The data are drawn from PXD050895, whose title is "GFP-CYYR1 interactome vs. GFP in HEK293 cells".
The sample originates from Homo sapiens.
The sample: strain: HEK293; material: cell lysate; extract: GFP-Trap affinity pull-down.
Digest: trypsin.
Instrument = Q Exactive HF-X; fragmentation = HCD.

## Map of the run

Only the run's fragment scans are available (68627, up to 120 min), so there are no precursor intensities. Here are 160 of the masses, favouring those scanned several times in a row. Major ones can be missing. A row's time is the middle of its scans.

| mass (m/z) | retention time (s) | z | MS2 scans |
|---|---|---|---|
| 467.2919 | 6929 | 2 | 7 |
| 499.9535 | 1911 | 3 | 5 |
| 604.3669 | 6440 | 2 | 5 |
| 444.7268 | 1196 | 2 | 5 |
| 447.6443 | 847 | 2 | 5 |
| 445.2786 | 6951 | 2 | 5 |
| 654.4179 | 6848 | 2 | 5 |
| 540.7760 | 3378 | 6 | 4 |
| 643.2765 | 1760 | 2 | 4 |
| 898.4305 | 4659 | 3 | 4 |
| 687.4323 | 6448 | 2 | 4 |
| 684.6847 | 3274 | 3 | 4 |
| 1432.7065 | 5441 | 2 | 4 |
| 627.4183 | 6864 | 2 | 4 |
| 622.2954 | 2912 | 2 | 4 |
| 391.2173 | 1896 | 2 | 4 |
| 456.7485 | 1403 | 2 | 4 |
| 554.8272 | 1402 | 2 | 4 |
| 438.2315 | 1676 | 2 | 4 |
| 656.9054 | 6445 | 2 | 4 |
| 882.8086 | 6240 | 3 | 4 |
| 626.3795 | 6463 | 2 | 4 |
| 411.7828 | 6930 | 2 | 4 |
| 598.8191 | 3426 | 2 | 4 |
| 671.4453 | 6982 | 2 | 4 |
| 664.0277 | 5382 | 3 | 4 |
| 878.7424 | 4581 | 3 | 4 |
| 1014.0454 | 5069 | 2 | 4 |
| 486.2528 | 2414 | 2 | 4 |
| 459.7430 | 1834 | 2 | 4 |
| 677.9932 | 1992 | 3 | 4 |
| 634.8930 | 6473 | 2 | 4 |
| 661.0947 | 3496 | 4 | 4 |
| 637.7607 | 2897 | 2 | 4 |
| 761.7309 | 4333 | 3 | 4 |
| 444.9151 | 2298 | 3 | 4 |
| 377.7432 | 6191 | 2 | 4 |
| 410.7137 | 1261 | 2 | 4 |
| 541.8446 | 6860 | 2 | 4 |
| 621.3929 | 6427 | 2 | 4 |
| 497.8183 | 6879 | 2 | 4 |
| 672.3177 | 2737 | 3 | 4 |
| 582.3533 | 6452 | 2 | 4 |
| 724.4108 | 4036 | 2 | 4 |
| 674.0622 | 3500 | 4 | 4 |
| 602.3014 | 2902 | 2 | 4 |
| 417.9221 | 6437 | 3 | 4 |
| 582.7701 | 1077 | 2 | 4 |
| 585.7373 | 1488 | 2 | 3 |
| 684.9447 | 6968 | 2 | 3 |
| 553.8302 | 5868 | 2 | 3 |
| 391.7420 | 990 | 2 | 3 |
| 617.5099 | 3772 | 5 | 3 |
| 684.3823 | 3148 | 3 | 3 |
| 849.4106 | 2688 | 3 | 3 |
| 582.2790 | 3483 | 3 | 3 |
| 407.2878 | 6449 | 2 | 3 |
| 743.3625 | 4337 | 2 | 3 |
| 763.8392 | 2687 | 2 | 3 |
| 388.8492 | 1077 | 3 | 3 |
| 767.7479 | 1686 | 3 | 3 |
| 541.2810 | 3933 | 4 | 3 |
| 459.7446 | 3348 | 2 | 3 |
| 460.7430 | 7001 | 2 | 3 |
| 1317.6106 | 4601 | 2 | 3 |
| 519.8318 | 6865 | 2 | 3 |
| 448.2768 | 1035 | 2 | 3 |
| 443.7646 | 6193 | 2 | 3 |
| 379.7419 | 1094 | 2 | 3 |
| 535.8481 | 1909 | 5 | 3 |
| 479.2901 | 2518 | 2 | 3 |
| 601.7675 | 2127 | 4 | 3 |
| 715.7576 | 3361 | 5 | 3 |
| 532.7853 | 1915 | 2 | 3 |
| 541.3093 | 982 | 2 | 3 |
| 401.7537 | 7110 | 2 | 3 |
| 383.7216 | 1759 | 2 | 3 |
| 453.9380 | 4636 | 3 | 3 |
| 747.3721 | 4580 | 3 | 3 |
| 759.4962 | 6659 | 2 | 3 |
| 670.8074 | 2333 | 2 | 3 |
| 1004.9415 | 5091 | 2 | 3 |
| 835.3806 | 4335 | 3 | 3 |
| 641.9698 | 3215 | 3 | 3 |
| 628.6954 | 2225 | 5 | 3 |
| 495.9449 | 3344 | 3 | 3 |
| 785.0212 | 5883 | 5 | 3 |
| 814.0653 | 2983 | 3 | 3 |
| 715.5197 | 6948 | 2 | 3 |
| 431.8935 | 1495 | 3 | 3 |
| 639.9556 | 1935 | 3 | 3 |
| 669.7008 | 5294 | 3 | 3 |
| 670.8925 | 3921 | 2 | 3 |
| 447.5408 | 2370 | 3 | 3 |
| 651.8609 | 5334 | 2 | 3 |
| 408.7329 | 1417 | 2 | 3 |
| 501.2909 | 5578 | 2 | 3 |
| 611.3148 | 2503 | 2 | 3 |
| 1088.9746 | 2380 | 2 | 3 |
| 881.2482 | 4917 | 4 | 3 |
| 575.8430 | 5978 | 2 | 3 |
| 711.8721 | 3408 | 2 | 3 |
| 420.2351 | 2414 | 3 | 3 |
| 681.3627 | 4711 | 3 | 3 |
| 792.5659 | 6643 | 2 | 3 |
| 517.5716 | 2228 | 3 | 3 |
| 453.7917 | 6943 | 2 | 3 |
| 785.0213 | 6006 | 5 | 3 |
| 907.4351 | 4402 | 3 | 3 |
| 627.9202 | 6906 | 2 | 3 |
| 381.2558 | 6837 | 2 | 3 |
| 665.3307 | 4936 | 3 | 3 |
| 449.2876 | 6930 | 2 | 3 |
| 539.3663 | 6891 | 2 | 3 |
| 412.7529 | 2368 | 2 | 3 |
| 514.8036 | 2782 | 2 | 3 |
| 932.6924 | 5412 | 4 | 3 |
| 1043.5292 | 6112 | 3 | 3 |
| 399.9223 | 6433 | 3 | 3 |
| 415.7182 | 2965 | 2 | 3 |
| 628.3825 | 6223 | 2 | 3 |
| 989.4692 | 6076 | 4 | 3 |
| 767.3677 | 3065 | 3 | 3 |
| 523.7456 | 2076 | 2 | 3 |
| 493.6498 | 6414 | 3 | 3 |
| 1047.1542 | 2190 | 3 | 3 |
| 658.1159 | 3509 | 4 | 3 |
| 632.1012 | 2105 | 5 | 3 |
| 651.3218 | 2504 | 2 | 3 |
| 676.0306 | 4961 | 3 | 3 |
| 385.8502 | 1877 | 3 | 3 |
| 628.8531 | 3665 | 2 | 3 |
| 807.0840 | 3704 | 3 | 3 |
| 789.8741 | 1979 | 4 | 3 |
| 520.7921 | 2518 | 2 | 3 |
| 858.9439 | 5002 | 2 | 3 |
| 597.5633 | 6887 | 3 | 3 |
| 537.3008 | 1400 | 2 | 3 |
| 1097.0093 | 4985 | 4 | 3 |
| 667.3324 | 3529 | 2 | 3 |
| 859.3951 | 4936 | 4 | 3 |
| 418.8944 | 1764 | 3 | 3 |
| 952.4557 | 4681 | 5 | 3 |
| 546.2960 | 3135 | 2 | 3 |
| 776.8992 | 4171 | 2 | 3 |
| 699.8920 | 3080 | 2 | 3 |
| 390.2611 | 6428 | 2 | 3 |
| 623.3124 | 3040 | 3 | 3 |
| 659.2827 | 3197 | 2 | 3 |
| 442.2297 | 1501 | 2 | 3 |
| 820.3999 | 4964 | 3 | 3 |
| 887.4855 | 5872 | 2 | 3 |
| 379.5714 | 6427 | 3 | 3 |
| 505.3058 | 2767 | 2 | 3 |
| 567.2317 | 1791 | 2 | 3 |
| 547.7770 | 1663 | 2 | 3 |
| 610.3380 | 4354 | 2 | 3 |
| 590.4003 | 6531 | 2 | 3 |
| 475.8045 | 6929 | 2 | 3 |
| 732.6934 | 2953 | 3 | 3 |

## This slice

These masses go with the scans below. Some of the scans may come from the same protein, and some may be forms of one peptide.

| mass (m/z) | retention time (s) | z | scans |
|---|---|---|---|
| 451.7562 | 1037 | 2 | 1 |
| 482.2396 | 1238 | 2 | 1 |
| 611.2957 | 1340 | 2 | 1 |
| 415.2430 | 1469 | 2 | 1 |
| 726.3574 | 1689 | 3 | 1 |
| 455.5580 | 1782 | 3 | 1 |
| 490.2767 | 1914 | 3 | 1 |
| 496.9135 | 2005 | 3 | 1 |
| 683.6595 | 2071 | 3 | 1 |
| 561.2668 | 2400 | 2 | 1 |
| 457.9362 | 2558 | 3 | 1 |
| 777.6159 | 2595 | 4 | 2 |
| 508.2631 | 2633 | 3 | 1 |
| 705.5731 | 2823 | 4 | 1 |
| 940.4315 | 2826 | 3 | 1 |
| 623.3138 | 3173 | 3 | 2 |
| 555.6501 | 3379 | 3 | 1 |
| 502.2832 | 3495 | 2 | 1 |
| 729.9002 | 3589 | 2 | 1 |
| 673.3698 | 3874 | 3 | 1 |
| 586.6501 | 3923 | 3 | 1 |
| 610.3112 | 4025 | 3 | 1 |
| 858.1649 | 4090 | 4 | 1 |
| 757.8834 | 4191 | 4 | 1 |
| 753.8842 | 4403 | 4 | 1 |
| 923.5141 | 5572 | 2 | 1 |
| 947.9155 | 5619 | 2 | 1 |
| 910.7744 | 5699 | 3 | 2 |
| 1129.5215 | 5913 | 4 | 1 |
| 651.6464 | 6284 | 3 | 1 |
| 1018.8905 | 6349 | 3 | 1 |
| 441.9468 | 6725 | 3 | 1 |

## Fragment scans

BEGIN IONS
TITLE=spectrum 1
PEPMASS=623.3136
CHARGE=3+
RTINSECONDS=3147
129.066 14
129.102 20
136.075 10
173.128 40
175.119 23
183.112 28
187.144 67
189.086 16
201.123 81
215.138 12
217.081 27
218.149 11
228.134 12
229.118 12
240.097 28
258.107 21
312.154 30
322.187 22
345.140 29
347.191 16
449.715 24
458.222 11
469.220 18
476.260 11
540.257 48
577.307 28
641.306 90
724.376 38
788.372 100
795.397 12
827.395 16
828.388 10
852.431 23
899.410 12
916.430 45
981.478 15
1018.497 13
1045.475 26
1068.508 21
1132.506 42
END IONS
Marked peaks: nothing assigned
Top candidate: not identified

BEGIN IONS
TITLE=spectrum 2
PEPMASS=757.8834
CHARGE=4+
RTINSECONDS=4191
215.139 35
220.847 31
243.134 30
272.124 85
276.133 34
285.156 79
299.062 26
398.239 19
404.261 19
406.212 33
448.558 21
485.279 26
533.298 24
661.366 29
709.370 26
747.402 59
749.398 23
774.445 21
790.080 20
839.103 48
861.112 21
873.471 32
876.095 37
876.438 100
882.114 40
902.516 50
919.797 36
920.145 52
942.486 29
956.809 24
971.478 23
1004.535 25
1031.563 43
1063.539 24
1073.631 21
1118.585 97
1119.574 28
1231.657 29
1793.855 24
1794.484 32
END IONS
Marked peaks: [(404.261, "y3 +TRK"), (533.298, "y4 +E"), (747.402, "y6 +VD"), (876.438, "y7 +E"), (1004.535, "y8 +K"), (873.471, "y15²⁺"), (1063.539, "y18²⁺ +NEH"), (709.370, "y18³⁺"), (790.080, "y20³⁺ +EL"), (839.103, "y21³⁺ +M[Oxidation]"), (882.114, "y22³⁺ +E"), (919.797, "y23³⁺ +L"), (272.124, "b3 +AAE"), (1793.855, "b16-NH3")]
Top candidate: AAELEM[Oxidation]ELNEHSLVIDTLKEVDETRK
Assignment confidence: high
Looks chimeric with: VGQLSEGAIAAIMQK (2+), giving b3 285.156, b4 398.239, y3 406.212, y6 661.366, y11 1118.585

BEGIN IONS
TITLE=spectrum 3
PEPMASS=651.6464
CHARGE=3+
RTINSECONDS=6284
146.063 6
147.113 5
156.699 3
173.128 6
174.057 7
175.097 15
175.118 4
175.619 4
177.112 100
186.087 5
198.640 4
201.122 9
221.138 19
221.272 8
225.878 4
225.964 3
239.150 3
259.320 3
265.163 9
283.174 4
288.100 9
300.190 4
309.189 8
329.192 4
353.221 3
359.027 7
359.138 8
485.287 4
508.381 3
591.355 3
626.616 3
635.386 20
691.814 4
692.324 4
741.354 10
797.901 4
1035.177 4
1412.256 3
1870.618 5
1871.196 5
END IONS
Marked peaks: [(175.118, "y1 +R"), (329.192, "y3 +GP"), (691.814, "y12²⁺"), (741.354, "y13²⁺ +V"), (797.901, "y14²⁺ +I"), (174.057, "b1 +[Acetyl]-M"), (288.100, "b2 +N"), (359.138, "b3 +A"), (146.063, "a1")]
Top candidate: [Acetyl]-MNAIVALCHFCELHGPR
Assignment confidence: high

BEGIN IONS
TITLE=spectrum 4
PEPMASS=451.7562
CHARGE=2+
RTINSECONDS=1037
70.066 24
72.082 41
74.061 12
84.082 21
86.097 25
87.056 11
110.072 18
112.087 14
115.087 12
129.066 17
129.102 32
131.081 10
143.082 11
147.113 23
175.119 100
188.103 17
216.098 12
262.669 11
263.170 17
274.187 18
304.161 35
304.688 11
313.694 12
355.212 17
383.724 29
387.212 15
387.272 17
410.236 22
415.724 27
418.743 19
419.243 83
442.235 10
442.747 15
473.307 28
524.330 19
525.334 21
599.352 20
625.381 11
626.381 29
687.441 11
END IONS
Marked peaks: [(175.119, "y1 +R"), (304.161, "y2 +E"), (599.352, "b5"), (442.747, "p-H2O²⁺"), (72.082, "imm V"), (74.061, "imm T"), (86.097, "imm L/I"), (112.087, "imm R-NH3")]
Top candidate: VTRIEER
Assignment confidence: low
Runners-up: SLRLEER (very low)
Different peptides fit this precursor.

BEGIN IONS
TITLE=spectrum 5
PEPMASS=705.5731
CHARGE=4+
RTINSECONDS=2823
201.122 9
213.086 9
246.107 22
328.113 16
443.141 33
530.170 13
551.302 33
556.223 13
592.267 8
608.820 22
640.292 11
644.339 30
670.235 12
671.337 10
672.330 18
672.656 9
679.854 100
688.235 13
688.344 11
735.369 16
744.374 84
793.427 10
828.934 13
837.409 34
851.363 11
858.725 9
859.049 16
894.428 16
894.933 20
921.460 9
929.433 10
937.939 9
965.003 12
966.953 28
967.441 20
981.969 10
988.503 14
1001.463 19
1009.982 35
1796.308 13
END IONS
Marked peaks: [(988.503, "y8"), (551.302, "y9²⁺ +L"), (608.820, "y10²⁺ +D"), (644.339, "y11²⁺ +A"), (679.854, "y12²⁺ +A"), (744.374, "y13²⁺ +E"), (837.409, "y14²⁺ +W"), (894.428, "y15²⁺ +N"), (937.939, "y16²⁺ +S"), (1009.982, "y18²⁺ +GS"), (858.725, "y23³⁺"), (246.107, "b3 +SAS"), (688.235, "b7"), (671.337, "y12-NH3²⁺"), (735.369, "y13-H2O²⁺"), (929.433, "y16-NH3²⁺"), (1001.463, "y18-NH3²⁺"), (670.235, "b7-H2O"), (213.086, "int(PD)"), (328.113, "int(PDD)"), (443.141, "int(PDDD)"), (556.223, "int(PDDDL)"), (894.933, "y15²⁺ iso1")]
Top candidate: SASPDDDLGSSNWEAADLGNEERKQK
Assignment confidence: high

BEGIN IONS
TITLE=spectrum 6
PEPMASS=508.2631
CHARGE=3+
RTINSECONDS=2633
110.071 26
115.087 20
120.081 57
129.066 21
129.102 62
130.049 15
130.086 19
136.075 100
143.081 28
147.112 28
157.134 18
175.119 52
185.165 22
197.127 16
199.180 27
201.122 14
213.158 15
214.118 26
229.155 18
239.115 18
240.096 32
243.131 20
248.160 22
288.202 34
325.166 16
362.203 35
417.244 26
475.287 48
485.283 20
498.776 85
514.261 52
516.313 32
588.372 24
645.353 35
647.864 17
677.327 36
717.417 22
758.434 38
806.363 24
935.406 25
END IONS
Marked peaks: [(147.112, "y1 +K"), (248.160, "y2 +T"), (362.203, "y3 +N"), (475.287, "y4 +L"), (588.372, "y5 +I"), (717.417, "y6 +E"), (514.261, "b4"), (677.327, "b5 +Y"), (806.363, "b6 +E"), (935.406, "b7 +E"), (129.102, "y1-H2O"), (130.086, "y1-NH3"), (120.081, "b2-NH3²⁺"), (136.075, "imm Y")]
Top candidate: VREEYEEILNTK
Assignment confidence: very high

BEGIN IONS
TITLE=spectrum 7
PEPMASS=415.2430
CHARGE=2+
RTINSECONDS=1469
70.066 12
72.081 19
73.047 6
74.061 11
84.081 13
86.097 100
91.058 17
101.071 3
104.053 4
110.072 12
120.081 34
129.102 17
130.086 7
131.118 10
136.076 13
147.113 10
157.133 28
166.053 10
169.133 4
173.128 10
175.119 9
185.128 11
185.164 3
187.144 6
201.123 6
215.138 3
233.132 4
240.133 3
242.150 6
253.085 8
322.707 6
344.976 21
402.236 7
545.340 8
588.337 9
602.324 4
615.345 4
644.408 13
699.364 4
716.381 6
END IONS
Marked peaks: [(147.113, "y1 +K"), (588.337, "y5"), (185.128, "b2 +AL"), (242.150, "b3 +G"), (129.102, "y1-H2O"), (130.086, "y1-NH3"), (157.133, "a2"), (84.081, "imm K-NH3"), (86.097, "imm L/I"), (101.071, "imm Q")]
Top candidate: ALGAQIEK
Assignment confidence: low
Runners-up: LTVNPGTK (very low); LQALQEK (very low)
Different peptides fit this precursor.

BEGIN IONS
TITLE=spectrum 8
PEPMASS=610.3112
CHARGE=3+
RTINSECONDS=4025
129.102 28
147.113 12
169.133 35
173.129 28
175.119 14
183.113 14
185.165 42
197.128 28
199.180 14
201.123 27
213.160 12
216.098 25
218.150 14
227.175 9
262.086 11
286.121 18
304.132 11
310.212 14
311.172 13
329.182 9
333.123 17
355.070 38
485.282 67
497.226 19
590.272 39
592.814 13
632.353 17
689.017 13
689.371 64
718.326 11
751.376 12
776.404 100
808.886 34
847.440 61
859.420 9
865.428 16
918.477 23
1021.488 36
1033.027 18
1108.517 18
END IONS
Marked peaks: [(147.113, "y1 +K"), (218.150, "y2 +A"), (751.376, "y12²⁺"), (808.886, "y13²⁺ +D"), (865.428, "y14²⁺ +L"), (213.160, "b2 +VL"), (129.102, "y1-H2O"), (201.123, "y2-NH3"), (185.165, "a2")]
Top candidate: VLDQYEREGFNFLAK
Assignment confidence: high

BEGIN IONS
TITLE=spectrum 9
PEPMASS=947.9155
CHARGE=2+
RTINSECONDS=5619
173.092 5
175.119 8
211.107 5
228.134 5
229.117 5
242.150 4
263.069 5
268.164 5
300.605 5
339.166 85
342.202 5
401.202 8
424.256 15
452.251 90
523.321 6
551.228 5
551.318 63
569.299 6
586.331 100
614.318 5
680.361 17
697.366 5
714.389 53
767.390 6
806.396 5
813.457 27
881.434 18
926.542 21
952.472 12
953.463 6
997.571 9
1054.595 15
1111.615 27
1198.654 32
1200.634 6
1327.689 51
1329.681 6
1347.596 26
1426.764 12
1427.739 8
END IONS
Marked peaks: [(1347.596, "y10"), (173.092, "b2 +AT"), (401.202, "b4 +LD"), (268.164, "b3-H2O")]
Top candidate: ATLDM[Oxidation]PDEEFRFNFF
Assignment confidence: low

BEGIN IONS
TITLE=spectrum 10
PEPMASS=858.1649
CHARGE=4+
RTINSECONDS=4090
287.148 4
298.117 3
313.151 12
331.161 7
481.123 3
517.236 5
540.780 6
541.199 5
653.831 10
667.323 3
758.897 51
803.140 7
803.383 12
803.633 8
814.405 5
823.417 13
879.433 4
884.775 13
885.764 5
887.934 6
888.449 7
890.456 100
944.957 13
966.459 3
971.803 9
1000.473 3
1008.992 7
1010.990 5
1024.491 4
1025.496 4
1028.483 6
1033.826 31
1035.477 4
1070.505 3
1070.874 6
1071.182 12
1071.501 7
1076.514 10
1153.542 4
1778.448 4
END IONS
Marked peaks: [(540.780, "y8²⁺"), (653.831, "y10²⁺ +PE"), (758.897, "y12²⁺ +PL"), (823.417, "y13²⁺ +E"), (887.934, "y14²⁺ +E"), (944.957, "y15²⁺ +N"), (1008.992, "y16²⁺ +Q"), (890.456, "y22³⁺"), (971.803, "y24³⁺ +ED"), (1033.826, "y25³⁺ +W"), (1076.514, "y26³⁺ +Q"), (331.161, "b3 +TTQ"), (517.236, "b4 +W"), (814.405, "y13-H2O²⁺"), (879.433, "y14-NH3²⁺"), (1000.473, "y16-NH3²⁺"), (313.151, "b3-H2O")]
Top candidate: TTQWEDPRTQGLQNEEPLPEGWEIRYTR
Assignment confidence: high

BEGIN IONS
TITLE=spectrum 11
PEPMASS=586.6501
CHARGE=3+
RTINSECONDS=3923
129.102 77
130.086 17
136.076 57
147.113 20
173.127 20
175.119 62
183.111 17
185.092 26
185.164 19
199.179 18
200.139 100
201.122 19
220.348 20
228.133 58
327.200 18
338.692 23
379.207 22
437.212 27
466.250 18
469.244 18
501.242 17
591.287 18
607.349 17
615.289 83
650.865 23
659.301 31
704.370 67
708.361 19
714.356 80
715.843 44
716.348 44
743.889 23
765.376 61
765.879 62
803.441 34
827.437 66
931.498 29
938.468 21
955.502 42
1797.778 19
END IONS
Marked peaks: [(175.119, "y1 +R"), (501.242, "y3 +YY"), (615.289, "y4 +N"), (714.356, "y5 +V"), (827.437, "y6 +L"), (955.502, "y7 +Q"), (437.212, "b4"), (591.287, "b6 +PG"), (704.370, "b7 +L"), (803.441, "b8 +V"), (931.498, "b9 +Q"), (466.250, "b9²⁺"), (938.468, "y7-NH3"), (200.139, "int(VQ-CO)"), (228.133, "int(VQ)"), (327.200, "int(LVN)"), (136.076, "imm Y")]
Top candidate: LGHEPGLVQLVNYYR
Assignment confidence: very high

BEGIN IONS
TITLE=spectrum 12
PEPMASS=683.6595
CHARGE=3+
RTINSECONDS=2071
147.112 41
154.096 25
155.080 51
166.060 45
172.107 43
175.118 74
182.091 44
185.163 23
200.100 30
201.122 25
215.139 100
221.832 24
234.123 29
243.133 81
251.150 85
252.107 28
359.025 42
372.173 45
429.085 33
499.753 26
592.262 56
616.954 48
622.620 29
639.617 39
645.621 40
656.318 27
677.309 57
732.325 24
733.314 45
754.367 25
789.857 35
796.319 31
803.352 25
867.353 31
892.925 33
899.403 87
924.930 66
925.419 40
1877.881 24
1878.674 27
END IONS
Marked peaks: [(147.112, "y1 +K"), (733.314, "y14²⁺"), (789.857, "y15²⁺ +L"), (243.133, "b2 +LE"), (372.173, "b3 +E"), (215.139, "a2")]
Top candidate: LEEVLSTEGAEENGNSDKK
Assignment confidence: high

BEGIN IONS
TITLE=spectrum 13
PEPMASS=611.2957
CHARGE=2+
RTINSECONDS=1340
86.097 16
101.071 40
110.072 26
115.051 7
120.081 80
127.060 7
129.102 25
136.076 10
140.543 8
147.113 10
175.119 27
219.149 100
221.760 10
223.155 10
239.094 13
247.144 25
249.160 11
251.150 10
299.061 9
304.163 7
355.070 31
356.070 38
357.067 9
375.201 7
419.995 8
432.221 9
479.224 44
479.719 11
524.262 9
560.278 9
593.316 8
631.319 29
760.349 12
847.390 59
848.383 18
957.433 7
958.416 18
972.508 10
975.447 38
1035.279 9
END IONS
Marked peaks: [(175.119, "y1 +R"), (304.163, "y2 +E"), (432.221, "y3 +Q"), (560.278, "y4 +Q"), (631.319, "y5 +A"), (760.349, "y6 +E"), (847.390, "y7 +S"), (975.447, "y8 +Q"), (247.144, "b2 +FV"), (375.201, "b3 +Q"), (957.433, "y8-H2O"), (958.416, "y8-NH3"), (479.224, "y8-H2O²⁺"), (479.719, "y8-NH3²⁺"), (219.149, "a2"), (101.071, "imm Q"), (120.081, "imm F")]
Top candidate: FVQSEAQQER
Assignment confidence: very high

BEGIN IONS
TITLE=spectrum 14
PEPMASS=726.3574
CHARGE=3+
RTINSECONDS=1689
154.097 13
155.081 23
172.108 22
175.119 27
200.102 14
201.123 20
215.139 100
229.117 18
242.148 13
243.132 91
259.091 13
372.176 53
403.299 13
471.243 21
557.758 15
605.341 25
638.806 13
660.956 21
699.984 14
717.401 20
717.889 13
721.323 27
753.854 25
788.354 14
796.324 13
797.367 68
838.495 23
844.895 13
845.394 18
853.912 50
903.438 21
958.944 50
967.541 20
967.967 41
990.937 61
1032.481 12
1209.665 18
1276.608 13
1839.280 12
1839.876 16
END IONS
Compared with scan 12, this peptide measures about 128.09 Da heavier. Recurring here: scan 12's b2 and b3. Shifted by that mass, divided by the ion's charge: scan 12's y14²⁺ to 797.367 (y15²⁺ here), y15²⁺ to 853.912 (y16²⁺ here).
Marked peaks: [(403.299, "y3 +KKK"), (1276.608, "y12"), (638.806, "y12²⁺"), (753.854, "y14²⁺ +TE"), (797.367, "y15²⁺ +S"), (853.912, "y16²⁺ +L"), (903.438, "y17²⁺ +V"), (967.967, "y18²⁺ +E"), (1032.481, "y19²⁺ +E"), (243.132, "b2 +LE"), (372.176, "b3 +E"), (471.243, "b4 +V"), (788.354, "y15-H2O²⁺"), (844.895, "y16-H2O²⁺"), (845.394, "y16-NH3²⁺"), (215.139, "a2"), (201.123, "int(LS)"), (229.117, "int(EV)"), (259.091, "int(EE)")]
Top candidate: LEEVLSTEGAEENGNSDKKK
Assignment confidence: high

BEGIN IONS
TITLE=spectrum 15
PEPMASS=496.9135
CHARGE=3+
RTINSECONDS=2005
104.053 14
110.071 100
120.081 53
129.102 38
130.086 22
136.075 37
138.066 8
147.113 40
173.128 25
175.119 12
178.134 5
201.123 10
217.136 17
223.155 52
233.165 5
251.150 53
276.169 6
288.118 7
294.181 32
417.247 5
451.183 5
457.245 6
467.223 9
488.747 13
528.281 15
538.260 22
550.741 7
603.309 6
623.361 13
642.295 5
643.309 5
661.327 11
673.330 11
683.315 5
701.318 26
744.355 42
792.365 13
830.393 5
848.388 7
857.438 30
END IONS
Marked peaks: [(175.119, "y1 +R"), (417.247, "y3 +LE"), (603.309, "y5 +AD"), (550.741, "y9²⁺"), (233.165, "a2"), (104.053, "imm M"), (110.071, "imm H"), (120.081, "imm F")]
Top candidate: LFKHNDMADLER
Assignment confidence: high
Looks chimeric with: HLTDAYFK (2+), giving y1 147.113, b2 251.150, y2 294.181, y3 457.245, b4 467.223, y4 528.281, b5 538.260, y5 643.309, y6 744.355, b7 848.388, y7 857.438

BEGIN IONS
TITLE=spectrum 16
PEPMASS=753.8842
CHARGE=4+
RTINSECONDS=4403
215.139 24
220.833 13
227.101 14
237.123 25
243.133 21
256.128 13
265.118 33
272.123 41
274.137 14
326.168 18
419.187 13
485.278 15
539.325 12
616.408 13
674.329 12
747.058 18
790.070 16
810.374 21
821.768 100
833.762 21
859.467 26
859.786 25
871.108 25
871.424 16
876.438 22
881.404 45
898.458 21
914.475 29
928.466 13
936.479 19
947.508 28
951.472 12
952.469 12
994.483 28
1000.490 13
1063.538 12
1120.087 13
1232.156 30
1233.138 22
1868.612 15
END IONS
Against scan 2, the neutral mass is about 16.00 Da lighter. Recurring here: that scan's b3, y7, y18²⁺ and y20³⁺. Shifted by that mass, divided by the ion's charge: scan 2's y21³⁺ to 833.762, y23³⁺ to 914.475.
Marked peaks: [(876.438, "y7"), (1063.538, "y18²⁺"), (1120.087, "y19²⁺ +L"), (747.058, "y19³⁺"), (790.070, "y20³⁺ +E"), (833.762, "y21³⁺ +M"), (914.475, "y23³⁺ +LE"), (272.123, "b3 +AAE")]
Top candidate: AAELEMELNEHSLVIDTLKEVDETRK
Assignment confidence: low

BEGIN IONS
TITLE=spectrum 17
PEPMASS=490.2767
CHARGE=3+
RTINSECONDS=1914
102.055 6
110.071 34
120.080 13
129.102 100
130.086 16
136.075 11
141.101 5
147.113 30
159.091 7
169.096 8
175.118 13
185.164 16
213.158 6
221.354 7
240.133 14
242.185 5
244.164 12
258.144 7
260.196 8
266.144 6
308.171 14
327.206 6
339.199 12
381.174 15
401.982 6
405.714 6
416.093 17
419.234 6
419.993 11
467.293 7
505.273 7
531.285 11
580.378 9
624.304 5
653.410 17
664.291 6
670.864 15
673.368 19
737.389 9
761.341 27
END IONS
Marked peaks: [(147.113, "y1 +K"), (664.291, "y5"), (761.341, "y6 +P"), (381.174, "y6²⁺"), (670.864, "y12²⁺"), (467.293, "b5"), (580.378, "b6 +L"), (129.102, "y1-H2O"), (130.086, "y1-NH3"), (258.144, "y2-H2O"), (240.133, "int(PAA)"), (339.199, "int(PAAV)"), (102.055, "imm E"), (159.091, "imm W")]
Top candidate: KPAAVLKPSDWEK
Assignment confidence: very high

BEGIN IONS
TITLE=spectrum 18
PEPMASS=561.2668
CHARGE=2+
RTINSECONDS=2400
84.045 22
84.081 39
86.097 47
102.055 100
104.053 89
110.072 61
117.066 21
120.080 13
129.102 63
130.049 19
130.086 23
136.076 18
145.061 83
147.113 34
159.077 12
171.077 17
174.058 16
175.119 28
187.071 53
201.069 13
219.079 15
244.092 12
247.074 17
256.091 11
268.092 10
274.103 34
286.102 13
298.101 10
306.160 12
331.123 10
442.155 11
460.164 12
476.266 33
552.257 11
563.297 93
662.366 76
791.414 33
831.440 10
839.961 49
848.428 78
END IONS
Marked peaks: [(175.119, "y1 +R"), (306.160, "y2 +M"), (476.266, "y4 +GL"), (563.297, "y5 +S"), (662.366, "y6 +V"), (791.414, "y7 +E"), (848.428, "y8 +G"), (145.061, "b2 +SG"), (274.103, "b3 +E"), (331.123, "b4 +G"), (460.164, "b5 +E"), (256.091, "b3-H2O"), (442.155, "b5-H2O"), (117.066, "a2"), (552.257, "p-H2O²⁺"), (159.077, "int(GE-CO)"), (187.071, "int(GE)"), (244.092, "int(GEG)"), (84.045, "imm E-H2O"), (86.097, "imm L/I"), (102.055, "imm E"), (104.053, "imm M")]
Top candidate: SGEGEVSGLMR
Assignment confidence: very high

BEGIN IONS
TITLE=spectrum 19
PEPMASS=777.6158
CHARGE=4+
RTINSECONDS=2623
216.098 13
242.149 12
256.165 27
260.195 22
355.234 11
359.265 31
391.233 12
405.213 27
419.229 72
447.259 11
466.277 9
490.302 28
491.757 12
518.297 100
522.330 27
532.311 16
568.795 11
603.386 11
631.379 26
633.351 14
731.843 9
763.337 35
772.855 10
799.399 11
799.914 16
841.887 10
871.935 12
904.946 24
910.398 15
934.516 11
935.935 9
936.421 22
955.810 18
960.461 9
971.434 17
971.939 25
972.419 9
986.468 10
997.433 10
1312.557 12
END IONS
Marked peaks: [(532.311, "y5"), (633.351, "y6 +T"), (934.516, "y9 +TSL"), (904.946, "y17²⁺"), (763.337, "b6"), (910.398, "b7 +F"), (997.433, "b8 +S"), (960.461, "y18-NH3²⁺")]
Top candidate: RFQDSEFSSSQGEDEKTSQTSLTASINK
Assignment confidence: high

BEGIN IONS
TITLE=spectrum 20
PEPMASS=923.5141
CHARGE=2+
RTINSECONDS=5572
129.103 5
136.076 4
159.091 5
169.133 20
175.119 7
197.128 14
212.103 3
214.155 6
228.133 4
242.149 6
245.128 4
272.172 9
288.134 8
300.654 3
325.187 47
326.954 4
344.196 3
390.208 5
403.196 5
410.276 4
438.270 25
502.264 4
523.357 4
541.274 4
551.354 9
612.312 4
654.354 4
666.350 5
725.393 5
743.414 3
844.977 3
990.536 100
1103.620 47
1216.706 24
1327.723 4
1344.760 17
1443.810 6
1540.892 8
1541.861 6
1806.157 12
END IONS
Marked peaks: [(175.119, "y1 +R"), (390.208, "y4 +GSA"), (666.350, "y6 +YL"), (990.536, "y9 +PNL"), (1103.620, "y10 +L"), (1216.706, "y11 +I"), (1344.760, "y12 +Q"), (1443.810, "y13 +V"), (1540.892, "y14 +P"), (403.196, "b4"), (502.264, "b5 +V"), (743.414, "b7 +QI"), (1327.723, "y12-NH3"), (288.134, "b3-H2O"), (612.312, "b6-H2O"), (725.393, "b7-H2O"), (169.133, "int(PV-CO)"), (197.128, "int(PV)"), (212.103, "int(PN)"), (214.155, "int(QI-CO)"), (228.133, "int(VQ)"), (242.149, "int(QI)"), (245.128, "int(FP)"), (325.187, "int(PVQ)"), (344.196, "int(FPV)"), (438.270, "int(PVQI)"), (551.354, "int(PVQIL)"), (136.076, "imm Y")]
Top candidate: ASFPVQILPNLYLGSAR
Assignment confidence: very high

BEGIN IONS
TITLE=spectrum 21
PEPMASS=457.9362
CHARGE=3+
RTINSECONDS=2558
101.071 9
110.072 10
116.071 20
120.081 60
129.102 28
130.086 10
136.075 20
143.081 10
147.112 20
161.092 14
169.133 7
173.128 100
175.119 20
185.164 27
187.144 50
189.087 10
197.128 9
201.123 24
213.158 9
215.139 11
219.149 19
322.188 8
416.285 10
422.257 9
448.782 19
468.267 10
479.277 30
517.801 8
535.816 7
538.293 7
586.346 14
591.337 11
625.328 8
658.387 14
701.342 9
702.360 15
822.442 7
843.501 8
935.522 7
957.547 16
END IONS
Marked peaks: [(175.119, "y1 +R"), (658.387, "y5"), (843.501, "y7 +GK"), (422.257, "y7²⁺"), (957.547, "y8 +N"), (479.277, "y8²⁺"), (535.816, "y9²⁺ +I"), (586.346, "y10²⁺ +T"), (201.123, "b2 +SL"), (173.128, "a2"), (101.071, "imm Q")]
Top candidate: SLTINGKEQLLR
Assignment confidence: very high

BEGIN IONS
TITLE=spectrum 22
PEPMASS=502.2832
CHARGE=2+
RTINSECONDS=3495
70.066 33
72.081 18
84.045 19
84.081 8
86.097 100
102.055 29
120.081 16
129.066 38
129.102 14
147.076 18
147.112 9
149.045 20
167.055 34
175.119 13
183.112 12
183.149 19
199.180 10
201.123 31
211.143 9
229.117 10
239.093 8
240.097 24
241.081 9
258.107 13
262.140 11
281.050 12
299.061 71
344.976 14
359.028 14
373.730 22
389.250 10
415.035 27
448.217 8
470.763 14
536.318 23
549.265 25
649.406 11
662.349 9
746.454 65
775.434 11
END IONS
Marked peaks: [(175.119, "y1 +R"), (389.250, "y3 +TL"), (536.318, "y4 +F"), (649.406, "y5 +L"), (746.454, "y6 +P"), (373.730, "y6²⁺"), (258.107, "b2 +EQ"), (240.097, "b2-H2O"), (241.081, "b2-NH3"), (102.055, "a1"), (183.149, "int(PL-CO)"), (211.143, "int(PL)"), (70.066, "imm P"), (84.045, "imm E-H2O"), (86.097, "imm L/I"), (120.081, "imm F")]
Top candidate: EQPLFTLR
Assignment confidence: very high

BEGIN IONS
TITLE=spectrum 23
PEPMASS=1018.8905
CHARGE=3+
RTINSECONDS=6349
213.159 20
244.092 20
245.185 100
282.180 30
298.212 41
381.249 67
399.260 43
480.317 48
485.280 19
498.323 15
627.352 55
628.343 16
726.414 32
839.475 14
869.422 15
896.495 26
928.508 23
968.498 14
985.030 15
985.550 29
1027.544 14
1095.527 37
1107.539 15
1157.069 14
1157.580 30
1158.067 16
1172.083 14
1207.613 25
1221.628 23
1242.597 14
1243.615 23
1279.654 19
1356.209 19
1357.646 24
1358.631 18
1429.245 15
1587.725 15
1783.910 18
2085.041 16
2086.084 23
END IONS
Marked peaks: [(245.185, "y2 +LL"), (298.212, "b3 +VVV"), (399.260, "b4 +T"), (498.323, "b5 +V"), (1243.615, "b11"), (1783.910, "b16"), (2085.041, "b19 +STI"), (1356.209, "b25²⁺"), (381.249, "b4-H2O"), (480.317, "b5-H2O"), (968.498, "b9-NH3")]
Top candidate: VVVTVEQTEEELERAASTIKEVAQAVLL
Assignment confidence: high

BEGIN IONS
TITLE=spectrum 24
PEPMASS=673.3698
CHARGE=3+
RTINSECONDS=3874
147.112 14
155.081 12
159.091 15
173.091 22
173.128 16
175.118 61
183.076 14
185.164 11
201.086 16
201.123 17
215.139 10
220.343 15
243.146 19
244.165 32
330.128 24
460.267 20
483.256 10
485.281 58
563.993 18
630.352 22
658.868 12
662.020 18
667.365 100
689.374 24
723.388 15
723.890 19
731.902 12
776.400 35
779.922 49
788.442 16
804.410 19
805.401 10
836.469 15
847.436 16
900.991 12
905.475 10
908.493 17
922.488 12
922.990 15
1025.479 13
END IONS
Marked peaks: [(175.118, "y1 +R"), (460.267, "y3 +WV"), (483.256, "y7²⁺"), (731.902, "y11²⁺"), (788.442, "y12²⁺ +L"), (630.352, "y15³⁺ +AEI"), (201.086, "b2 +EA"), (330.128, "b3 +E"), (779.922, "b13²⁺"), (922.488, "b15²⁺ +WV"), (658.868, "y10-NH3²⁺"), (723.388, "y11-NH3²⁺"), (836.469, "y13-NH3²⁺"), (900.991, "y14-NH3²⁺"), (183.076, "b2-H2O"), (173.091, "a2"), (667.365, "p-H2O³⁺"), (159.091, "imm W"), (723.890, "y11-NH3²⁺ iso1"), (922.990, "b15²⁺ iso1")]
Top candidate: EAEILEVLRHPRDWVR
Assignment confidence: high

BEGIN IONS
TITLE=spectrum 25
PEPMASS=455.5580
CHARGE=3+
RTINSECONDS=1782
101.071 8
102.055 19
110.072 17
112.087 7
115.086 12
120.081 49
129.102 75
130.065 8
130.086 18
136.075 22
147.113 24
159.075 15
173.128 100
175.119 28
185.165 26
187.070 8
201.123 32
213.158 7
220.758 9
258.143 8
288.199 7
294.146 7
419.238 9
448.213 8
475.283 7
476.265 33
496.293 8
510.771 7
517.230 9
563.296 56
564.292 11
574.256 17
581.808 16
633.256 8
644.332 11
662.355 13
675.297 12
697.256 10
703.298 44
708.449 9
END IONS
Relative to scan 18, this peptide measures about 243.13 Da heavier. Recurring here: that scan's y1, y4, y5 and y6. Shifted by that mass: that scan's b3 to 517.230 (b5 here), b4 to 574.256 (b6 here), b5 to 703.298 (b7 here).
Marked peaks: [(175.119, "y1 +R"), (419.238, "y3 +LM"), (476.265, "y4 +G"), (563.296, "y5 +S"), (662.355, "y6 +V"), (517.230, "b5"), (574.256, "b6 +G"), (703.298, "b7 +E"), (258.143, "int(SGL)"), (102.055, "imm E"), (112.087, "imm R-NH3")]
Top candidate: SRSGEGEVSGLMR
Assignment confidence: very high

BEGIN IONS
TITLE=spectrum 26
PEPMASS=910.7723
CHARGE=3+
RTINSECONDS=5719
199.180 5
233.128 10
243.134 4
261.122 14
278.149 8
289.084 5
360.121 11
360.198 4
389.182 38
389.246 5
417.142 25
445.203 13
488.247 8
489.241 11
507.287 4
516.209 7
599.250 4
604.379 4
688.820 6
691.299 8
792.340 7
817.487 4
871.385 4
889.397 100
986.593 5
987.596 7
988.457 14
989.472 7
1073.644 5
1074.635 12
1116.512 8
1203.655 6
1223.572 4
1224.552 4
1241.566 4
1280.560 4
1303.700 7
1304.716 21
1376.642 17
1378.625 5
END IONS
Marked peaks: [(360.198, "y4"), (489.241, "y5 +E"), (691.299, "y7 +SD"), (792.340, "y8 +T"), (889.397, "y9 +P"), (445.203, "y9²⁺"), (988.457, "y10 +V"), (1116.512, "y11 +Q"), (1376.642, "y13 +PY"), (688.820, "y13²⁺"), (1241.566, "b11"), (871.385, "y9-H2O"), (1223.572, "b11-H2O"), (1224.552, "b11-NH3"), (199.180, "a2"), (233.128, "int(PY-CO)"), (261.122, "int(PY)"), (389.182, "int(PYQ)"), (488.247, "int(PYQV)")]
Top candidate: LLSYMGLDFNSLPYQVPTSDEGGAR
Assignment confidence: high

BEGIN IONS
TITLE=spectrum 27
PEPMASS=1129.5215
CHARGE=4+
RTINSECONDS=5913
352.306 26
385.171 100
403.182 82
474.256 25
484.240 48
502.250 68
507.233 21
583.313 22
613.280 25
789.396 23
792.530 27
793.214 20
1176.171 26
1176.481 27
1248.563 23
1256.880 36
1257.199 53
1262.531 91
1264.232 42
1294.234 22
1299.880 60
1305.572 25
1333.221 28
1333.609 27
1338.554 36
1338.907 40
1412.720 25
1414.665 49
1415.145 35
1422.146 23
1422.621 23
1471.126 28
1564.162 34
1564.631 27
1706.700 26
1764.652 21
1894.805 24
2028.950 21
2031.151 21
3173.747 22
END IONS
Marked peaks: nothing assigned
Top candidate: not identified

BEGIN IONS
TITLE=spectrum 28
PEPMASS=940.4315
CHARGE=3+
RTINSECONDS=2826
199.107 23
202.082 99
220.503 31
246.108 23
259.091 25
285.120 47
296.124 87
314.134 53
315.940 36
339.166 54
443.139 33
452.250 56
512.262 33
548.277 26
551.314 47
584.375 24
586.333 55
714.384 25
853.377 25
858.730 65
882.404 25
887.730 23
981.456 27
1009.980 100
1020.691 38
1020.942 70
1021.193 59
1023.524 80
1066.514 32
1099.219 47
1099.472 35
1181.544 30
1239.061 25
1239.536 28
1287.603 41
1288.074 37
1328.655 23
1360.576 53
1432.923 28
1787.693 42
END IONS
Same neutral mass as scan 5, at another charge and at about the same time. Shared peaks include that scan's b3, y9²⁺, y18²⁺ and y23³⁺.
Marked peaks: [(551.314, "y9²⁺"), (981.456, "y17²⁺"), (1009.980, "y18²⁺ +G"), (1066.514, "y19²⁺ +L"), (1181.544, "y21²⁺ +DD"), (1239.061, "y22²⁺ +D"), (1287.603, "y23²⁺ +P"), (858.730, "y23³⁺"), (246.108, "b3 +SAS")]
Top candidate: SASPDDDLGSSNWEAADLGNEERKQK
Assignment confidence: high

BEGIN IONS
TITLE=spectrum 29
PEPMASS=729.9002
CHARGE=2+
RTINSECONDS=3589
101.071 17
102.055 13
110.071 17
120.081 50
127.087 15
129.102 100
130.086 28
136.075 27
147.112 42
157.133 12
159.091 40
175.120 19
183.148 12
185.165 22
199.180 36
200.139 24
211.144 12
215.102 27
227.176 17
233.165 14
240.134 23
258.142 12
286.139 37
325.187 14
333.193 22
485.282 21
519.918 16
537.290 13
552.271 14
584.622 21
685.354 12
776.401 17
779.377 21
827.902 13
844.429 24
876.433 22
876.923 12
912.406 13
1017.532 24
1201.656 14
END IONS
Marked peaks: [(147.112, "y1 +K"), (333.193, "y2 +W"), (1017.532, "y8"), (1201.656, "y10 +AI"), (258.142, "b2 +KE"), (129.102, "y1-H2O"), (130.086, "y1-NH3"), (240.134, "b2-H2O"), (101.071, "imm Q"), (102.055, "imm E"), (159.091, "imm W")]
Top candidate: KEAISDLQQLWK
Assignment confidence: high

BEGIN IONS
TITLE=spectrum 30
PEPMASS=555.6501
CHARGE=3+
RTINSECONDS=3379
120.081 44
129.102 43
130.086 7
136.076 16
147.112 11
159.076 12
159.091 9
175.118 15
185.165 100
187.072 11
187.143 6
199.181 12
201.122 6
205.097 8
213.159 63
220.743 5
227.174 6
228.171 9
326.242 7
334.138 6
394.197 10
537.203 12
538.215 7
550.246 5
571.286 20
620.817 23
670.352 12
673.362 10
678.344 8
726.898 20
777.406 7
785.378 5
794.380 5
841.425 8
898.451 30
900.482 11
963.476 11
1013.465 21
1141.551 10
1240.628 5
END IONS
Marked peaks: [(175.118, "y1 +R"), (841.425, "y7"), (898.451, "y8 +G"), (1013.465, "y9 +D"), (1141.551, "y10 +K"), (571.286, "y10²⁺"), (1240.628, "y11 +V"), (620.817, "y11²⁺"), (670.352, "y12²⁺ +V"), (726.898, "y13²⁺ +I"), (213.159, "b2 +VI"), (326.242, "b3 +I"), (185.165, "a2"), (199.181, "int(II-CO)"), (205.097, "int(GF)"), (227.174, "int(II)"), (228.171, "int(VK)"), (120.081, "imm F"), (136.076, "imm Y")]
Top candidate: VIIVVKDGPGFYTTR
Assignment confidence: very high

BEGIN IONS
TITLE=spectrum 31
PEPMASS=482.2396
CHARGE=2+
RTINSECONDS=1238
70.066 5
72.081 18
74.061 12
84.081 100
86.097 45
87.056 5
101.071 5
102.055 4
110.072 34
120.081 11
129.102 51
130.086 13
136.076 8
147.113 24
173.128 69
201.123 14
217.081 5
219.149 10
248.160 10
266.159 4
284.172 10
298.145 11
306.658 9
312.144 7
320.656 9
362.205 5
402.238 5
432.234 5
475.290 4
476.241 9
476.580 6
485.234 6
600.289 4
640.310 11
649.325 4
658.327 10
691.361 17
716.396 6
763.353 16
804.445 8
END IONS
Marked peaks: [(147.113, "y1 +K"), (284.172, "y2 +H"), (600.289, "y5 +CNV"), (763.353, "y6 +Y"), (201.123, "b2 +TV"), (129.102, "y1-H2O"), (130.086, "y1-NH3"), (266.159, "y2-H2O"), (74.061, "a1"), (173.128, "a2"), (72.081, "imm V"), (84.081, "imm K-NH3"), (87.056, "imm N"), (110.072, "imm H"), (136.076, "imm Y")]
Top candidate: TVYCNVHK
Assignment confidence: very high
Looks chimeric with: KGTESHLSELNTK (3+), giving y2 248.160, y3 362.205, y4 475.290, y6 691.361, y7 804.445

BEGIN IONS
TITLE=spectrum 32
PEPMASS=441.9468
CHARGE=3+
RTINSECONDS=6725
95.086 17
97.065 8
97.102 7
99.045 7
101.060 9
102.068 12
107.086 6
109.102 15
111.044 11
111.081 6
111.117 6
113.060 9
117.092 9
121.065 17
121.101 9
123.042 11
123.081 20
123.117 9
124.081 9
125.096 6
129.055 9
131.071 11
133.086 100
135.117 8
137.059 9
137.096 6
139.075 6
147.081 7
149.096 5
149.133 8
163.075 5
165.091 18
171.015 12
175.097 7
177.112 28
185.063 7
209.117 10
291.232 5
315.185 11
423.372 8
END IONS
Marked peaks: nothing assigned
Top candidate: unknown

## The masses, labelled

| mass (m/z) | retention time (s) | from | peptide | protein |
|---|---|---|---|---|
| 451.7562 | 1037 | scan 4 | VTRIEER (only a guess) | - |
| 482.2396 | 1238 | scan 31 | TVYCNVHK | TRIM28 |
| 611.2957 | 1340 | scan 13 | FVQSEAQQER | CDC7 |
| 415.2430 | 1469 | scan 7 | ALGAQIEK (only a guess) | SDE2, if the peptide is right |
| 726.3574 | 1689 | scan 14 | LEEVLSTEGAEENGNSDKKK | PPM1G |
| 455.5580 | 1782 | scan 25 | SRSGEGEVSGLMR | TRIM28 |
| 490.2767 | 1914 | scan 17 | KPAAVLKPSDWEK | XRN2 |
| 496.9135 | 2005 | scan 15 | LFKHNDMADLER | SPTLC1 |
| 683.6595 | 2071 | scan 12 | LEEVLSTEGAEENGNSDKK | PPM1G |
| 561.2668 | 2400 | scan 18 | SGEGEVSGLMR | TRIM28 |
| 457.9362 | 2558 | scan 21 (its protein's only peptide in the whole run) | SLTINGKEQLLR | DNAJB6 (rests on one peptide) |
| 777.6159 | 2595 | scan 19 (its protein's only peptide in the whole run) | RFQDSEFSSSQGEDEKTSQTSLTASINK | FAM169A (rests on one peptide) |
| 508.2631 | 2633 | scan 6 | VREEYEEILNTK | AKIRIN2 |
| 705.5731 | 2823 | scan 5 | SASPDDDLGSSNWEAADLGNEERKQK | SMAP |
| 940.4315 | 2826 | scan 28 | SASPDDDLGSSNWEAADLGNEERKQK | SMAP |
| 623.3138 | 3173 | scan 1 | no label | - |
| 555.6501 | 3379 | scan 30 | VIIVVKDGPGFYTTR | HADHA |
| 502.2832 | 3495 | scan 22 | EQPLFTLR | AKIRIN2 |
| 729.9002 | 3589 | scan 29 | KEAISDLQQLWK | SRP72 |
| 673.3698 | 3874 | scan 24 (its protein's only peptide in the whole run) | EAEILEVLRHPRDWVR | CPOX (rests on one peptide) |
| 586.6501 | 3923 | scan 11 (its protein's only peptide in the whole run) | LGHEPGLVQLVNYYR | TTL (rests on one peptide) |
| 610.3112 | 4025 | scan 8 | VLDQYEREGFNFLAK | ATG7 |
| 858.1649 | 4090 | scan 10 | TTQWEDPRTQGLQNEEPLPEGWEIRYTR | WWP1 |
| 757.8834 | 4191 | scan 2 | AAELEM[Oxidation]ELNEHSLVIDTLKEVDETRK | PFDN2 |
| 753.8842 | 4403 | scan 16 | AAELEMELNEHSLVIDTLKEVDETRK (uncertain) | PFDN2, if the peptide is right |
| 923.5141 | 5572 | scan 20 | ASFPVQILPNLYLGSAR | DUSP9 |
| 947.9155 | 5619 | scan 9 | ATLDM[Oxidation]PDEEFRFNFF (uncertain) | C8orf33, if the peptide is right |
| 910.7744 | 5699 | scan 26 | LLSYMGLDFNSLPYQVPTSDEGGAR | CALCOCO2 |
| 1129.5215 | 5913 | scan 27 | no label | - |
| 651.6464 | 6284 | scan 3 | [Acetyl]-MNAIVALCHFCELHGPR | FLCN |
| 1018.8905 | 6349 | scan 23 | VVVTVEQTEEELERAASTIKEVAQAVLL | SPTLC1 |
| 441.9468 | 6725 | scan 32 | no label | - |

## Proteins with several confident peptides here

- Scans 6 and 22: 2 peptides of Akirin-2 (AKIRIN2, Q53H80). These scans cover residues 139-146 and 163-174 of its 203 residues.
- Scans 12 and 14: 2 peptides of Protein phosphatase 1G (PPM1G, O15355). These scans cover residues 522-541 of its 546 residues.
- Scans 15 and 23: 2 peptides of Serine palmitoyltransferase 1 (SPTLC1, O15269). These scans cover residues 208-219 and 446-473 of its 473 residues.
- Scans 18, 25 and 31: 3 peptides of Transcription intermediary factor 1-beta (TRIM28, Q13263). These scans cover residues 206-213 and 471-483 of its 835 residues.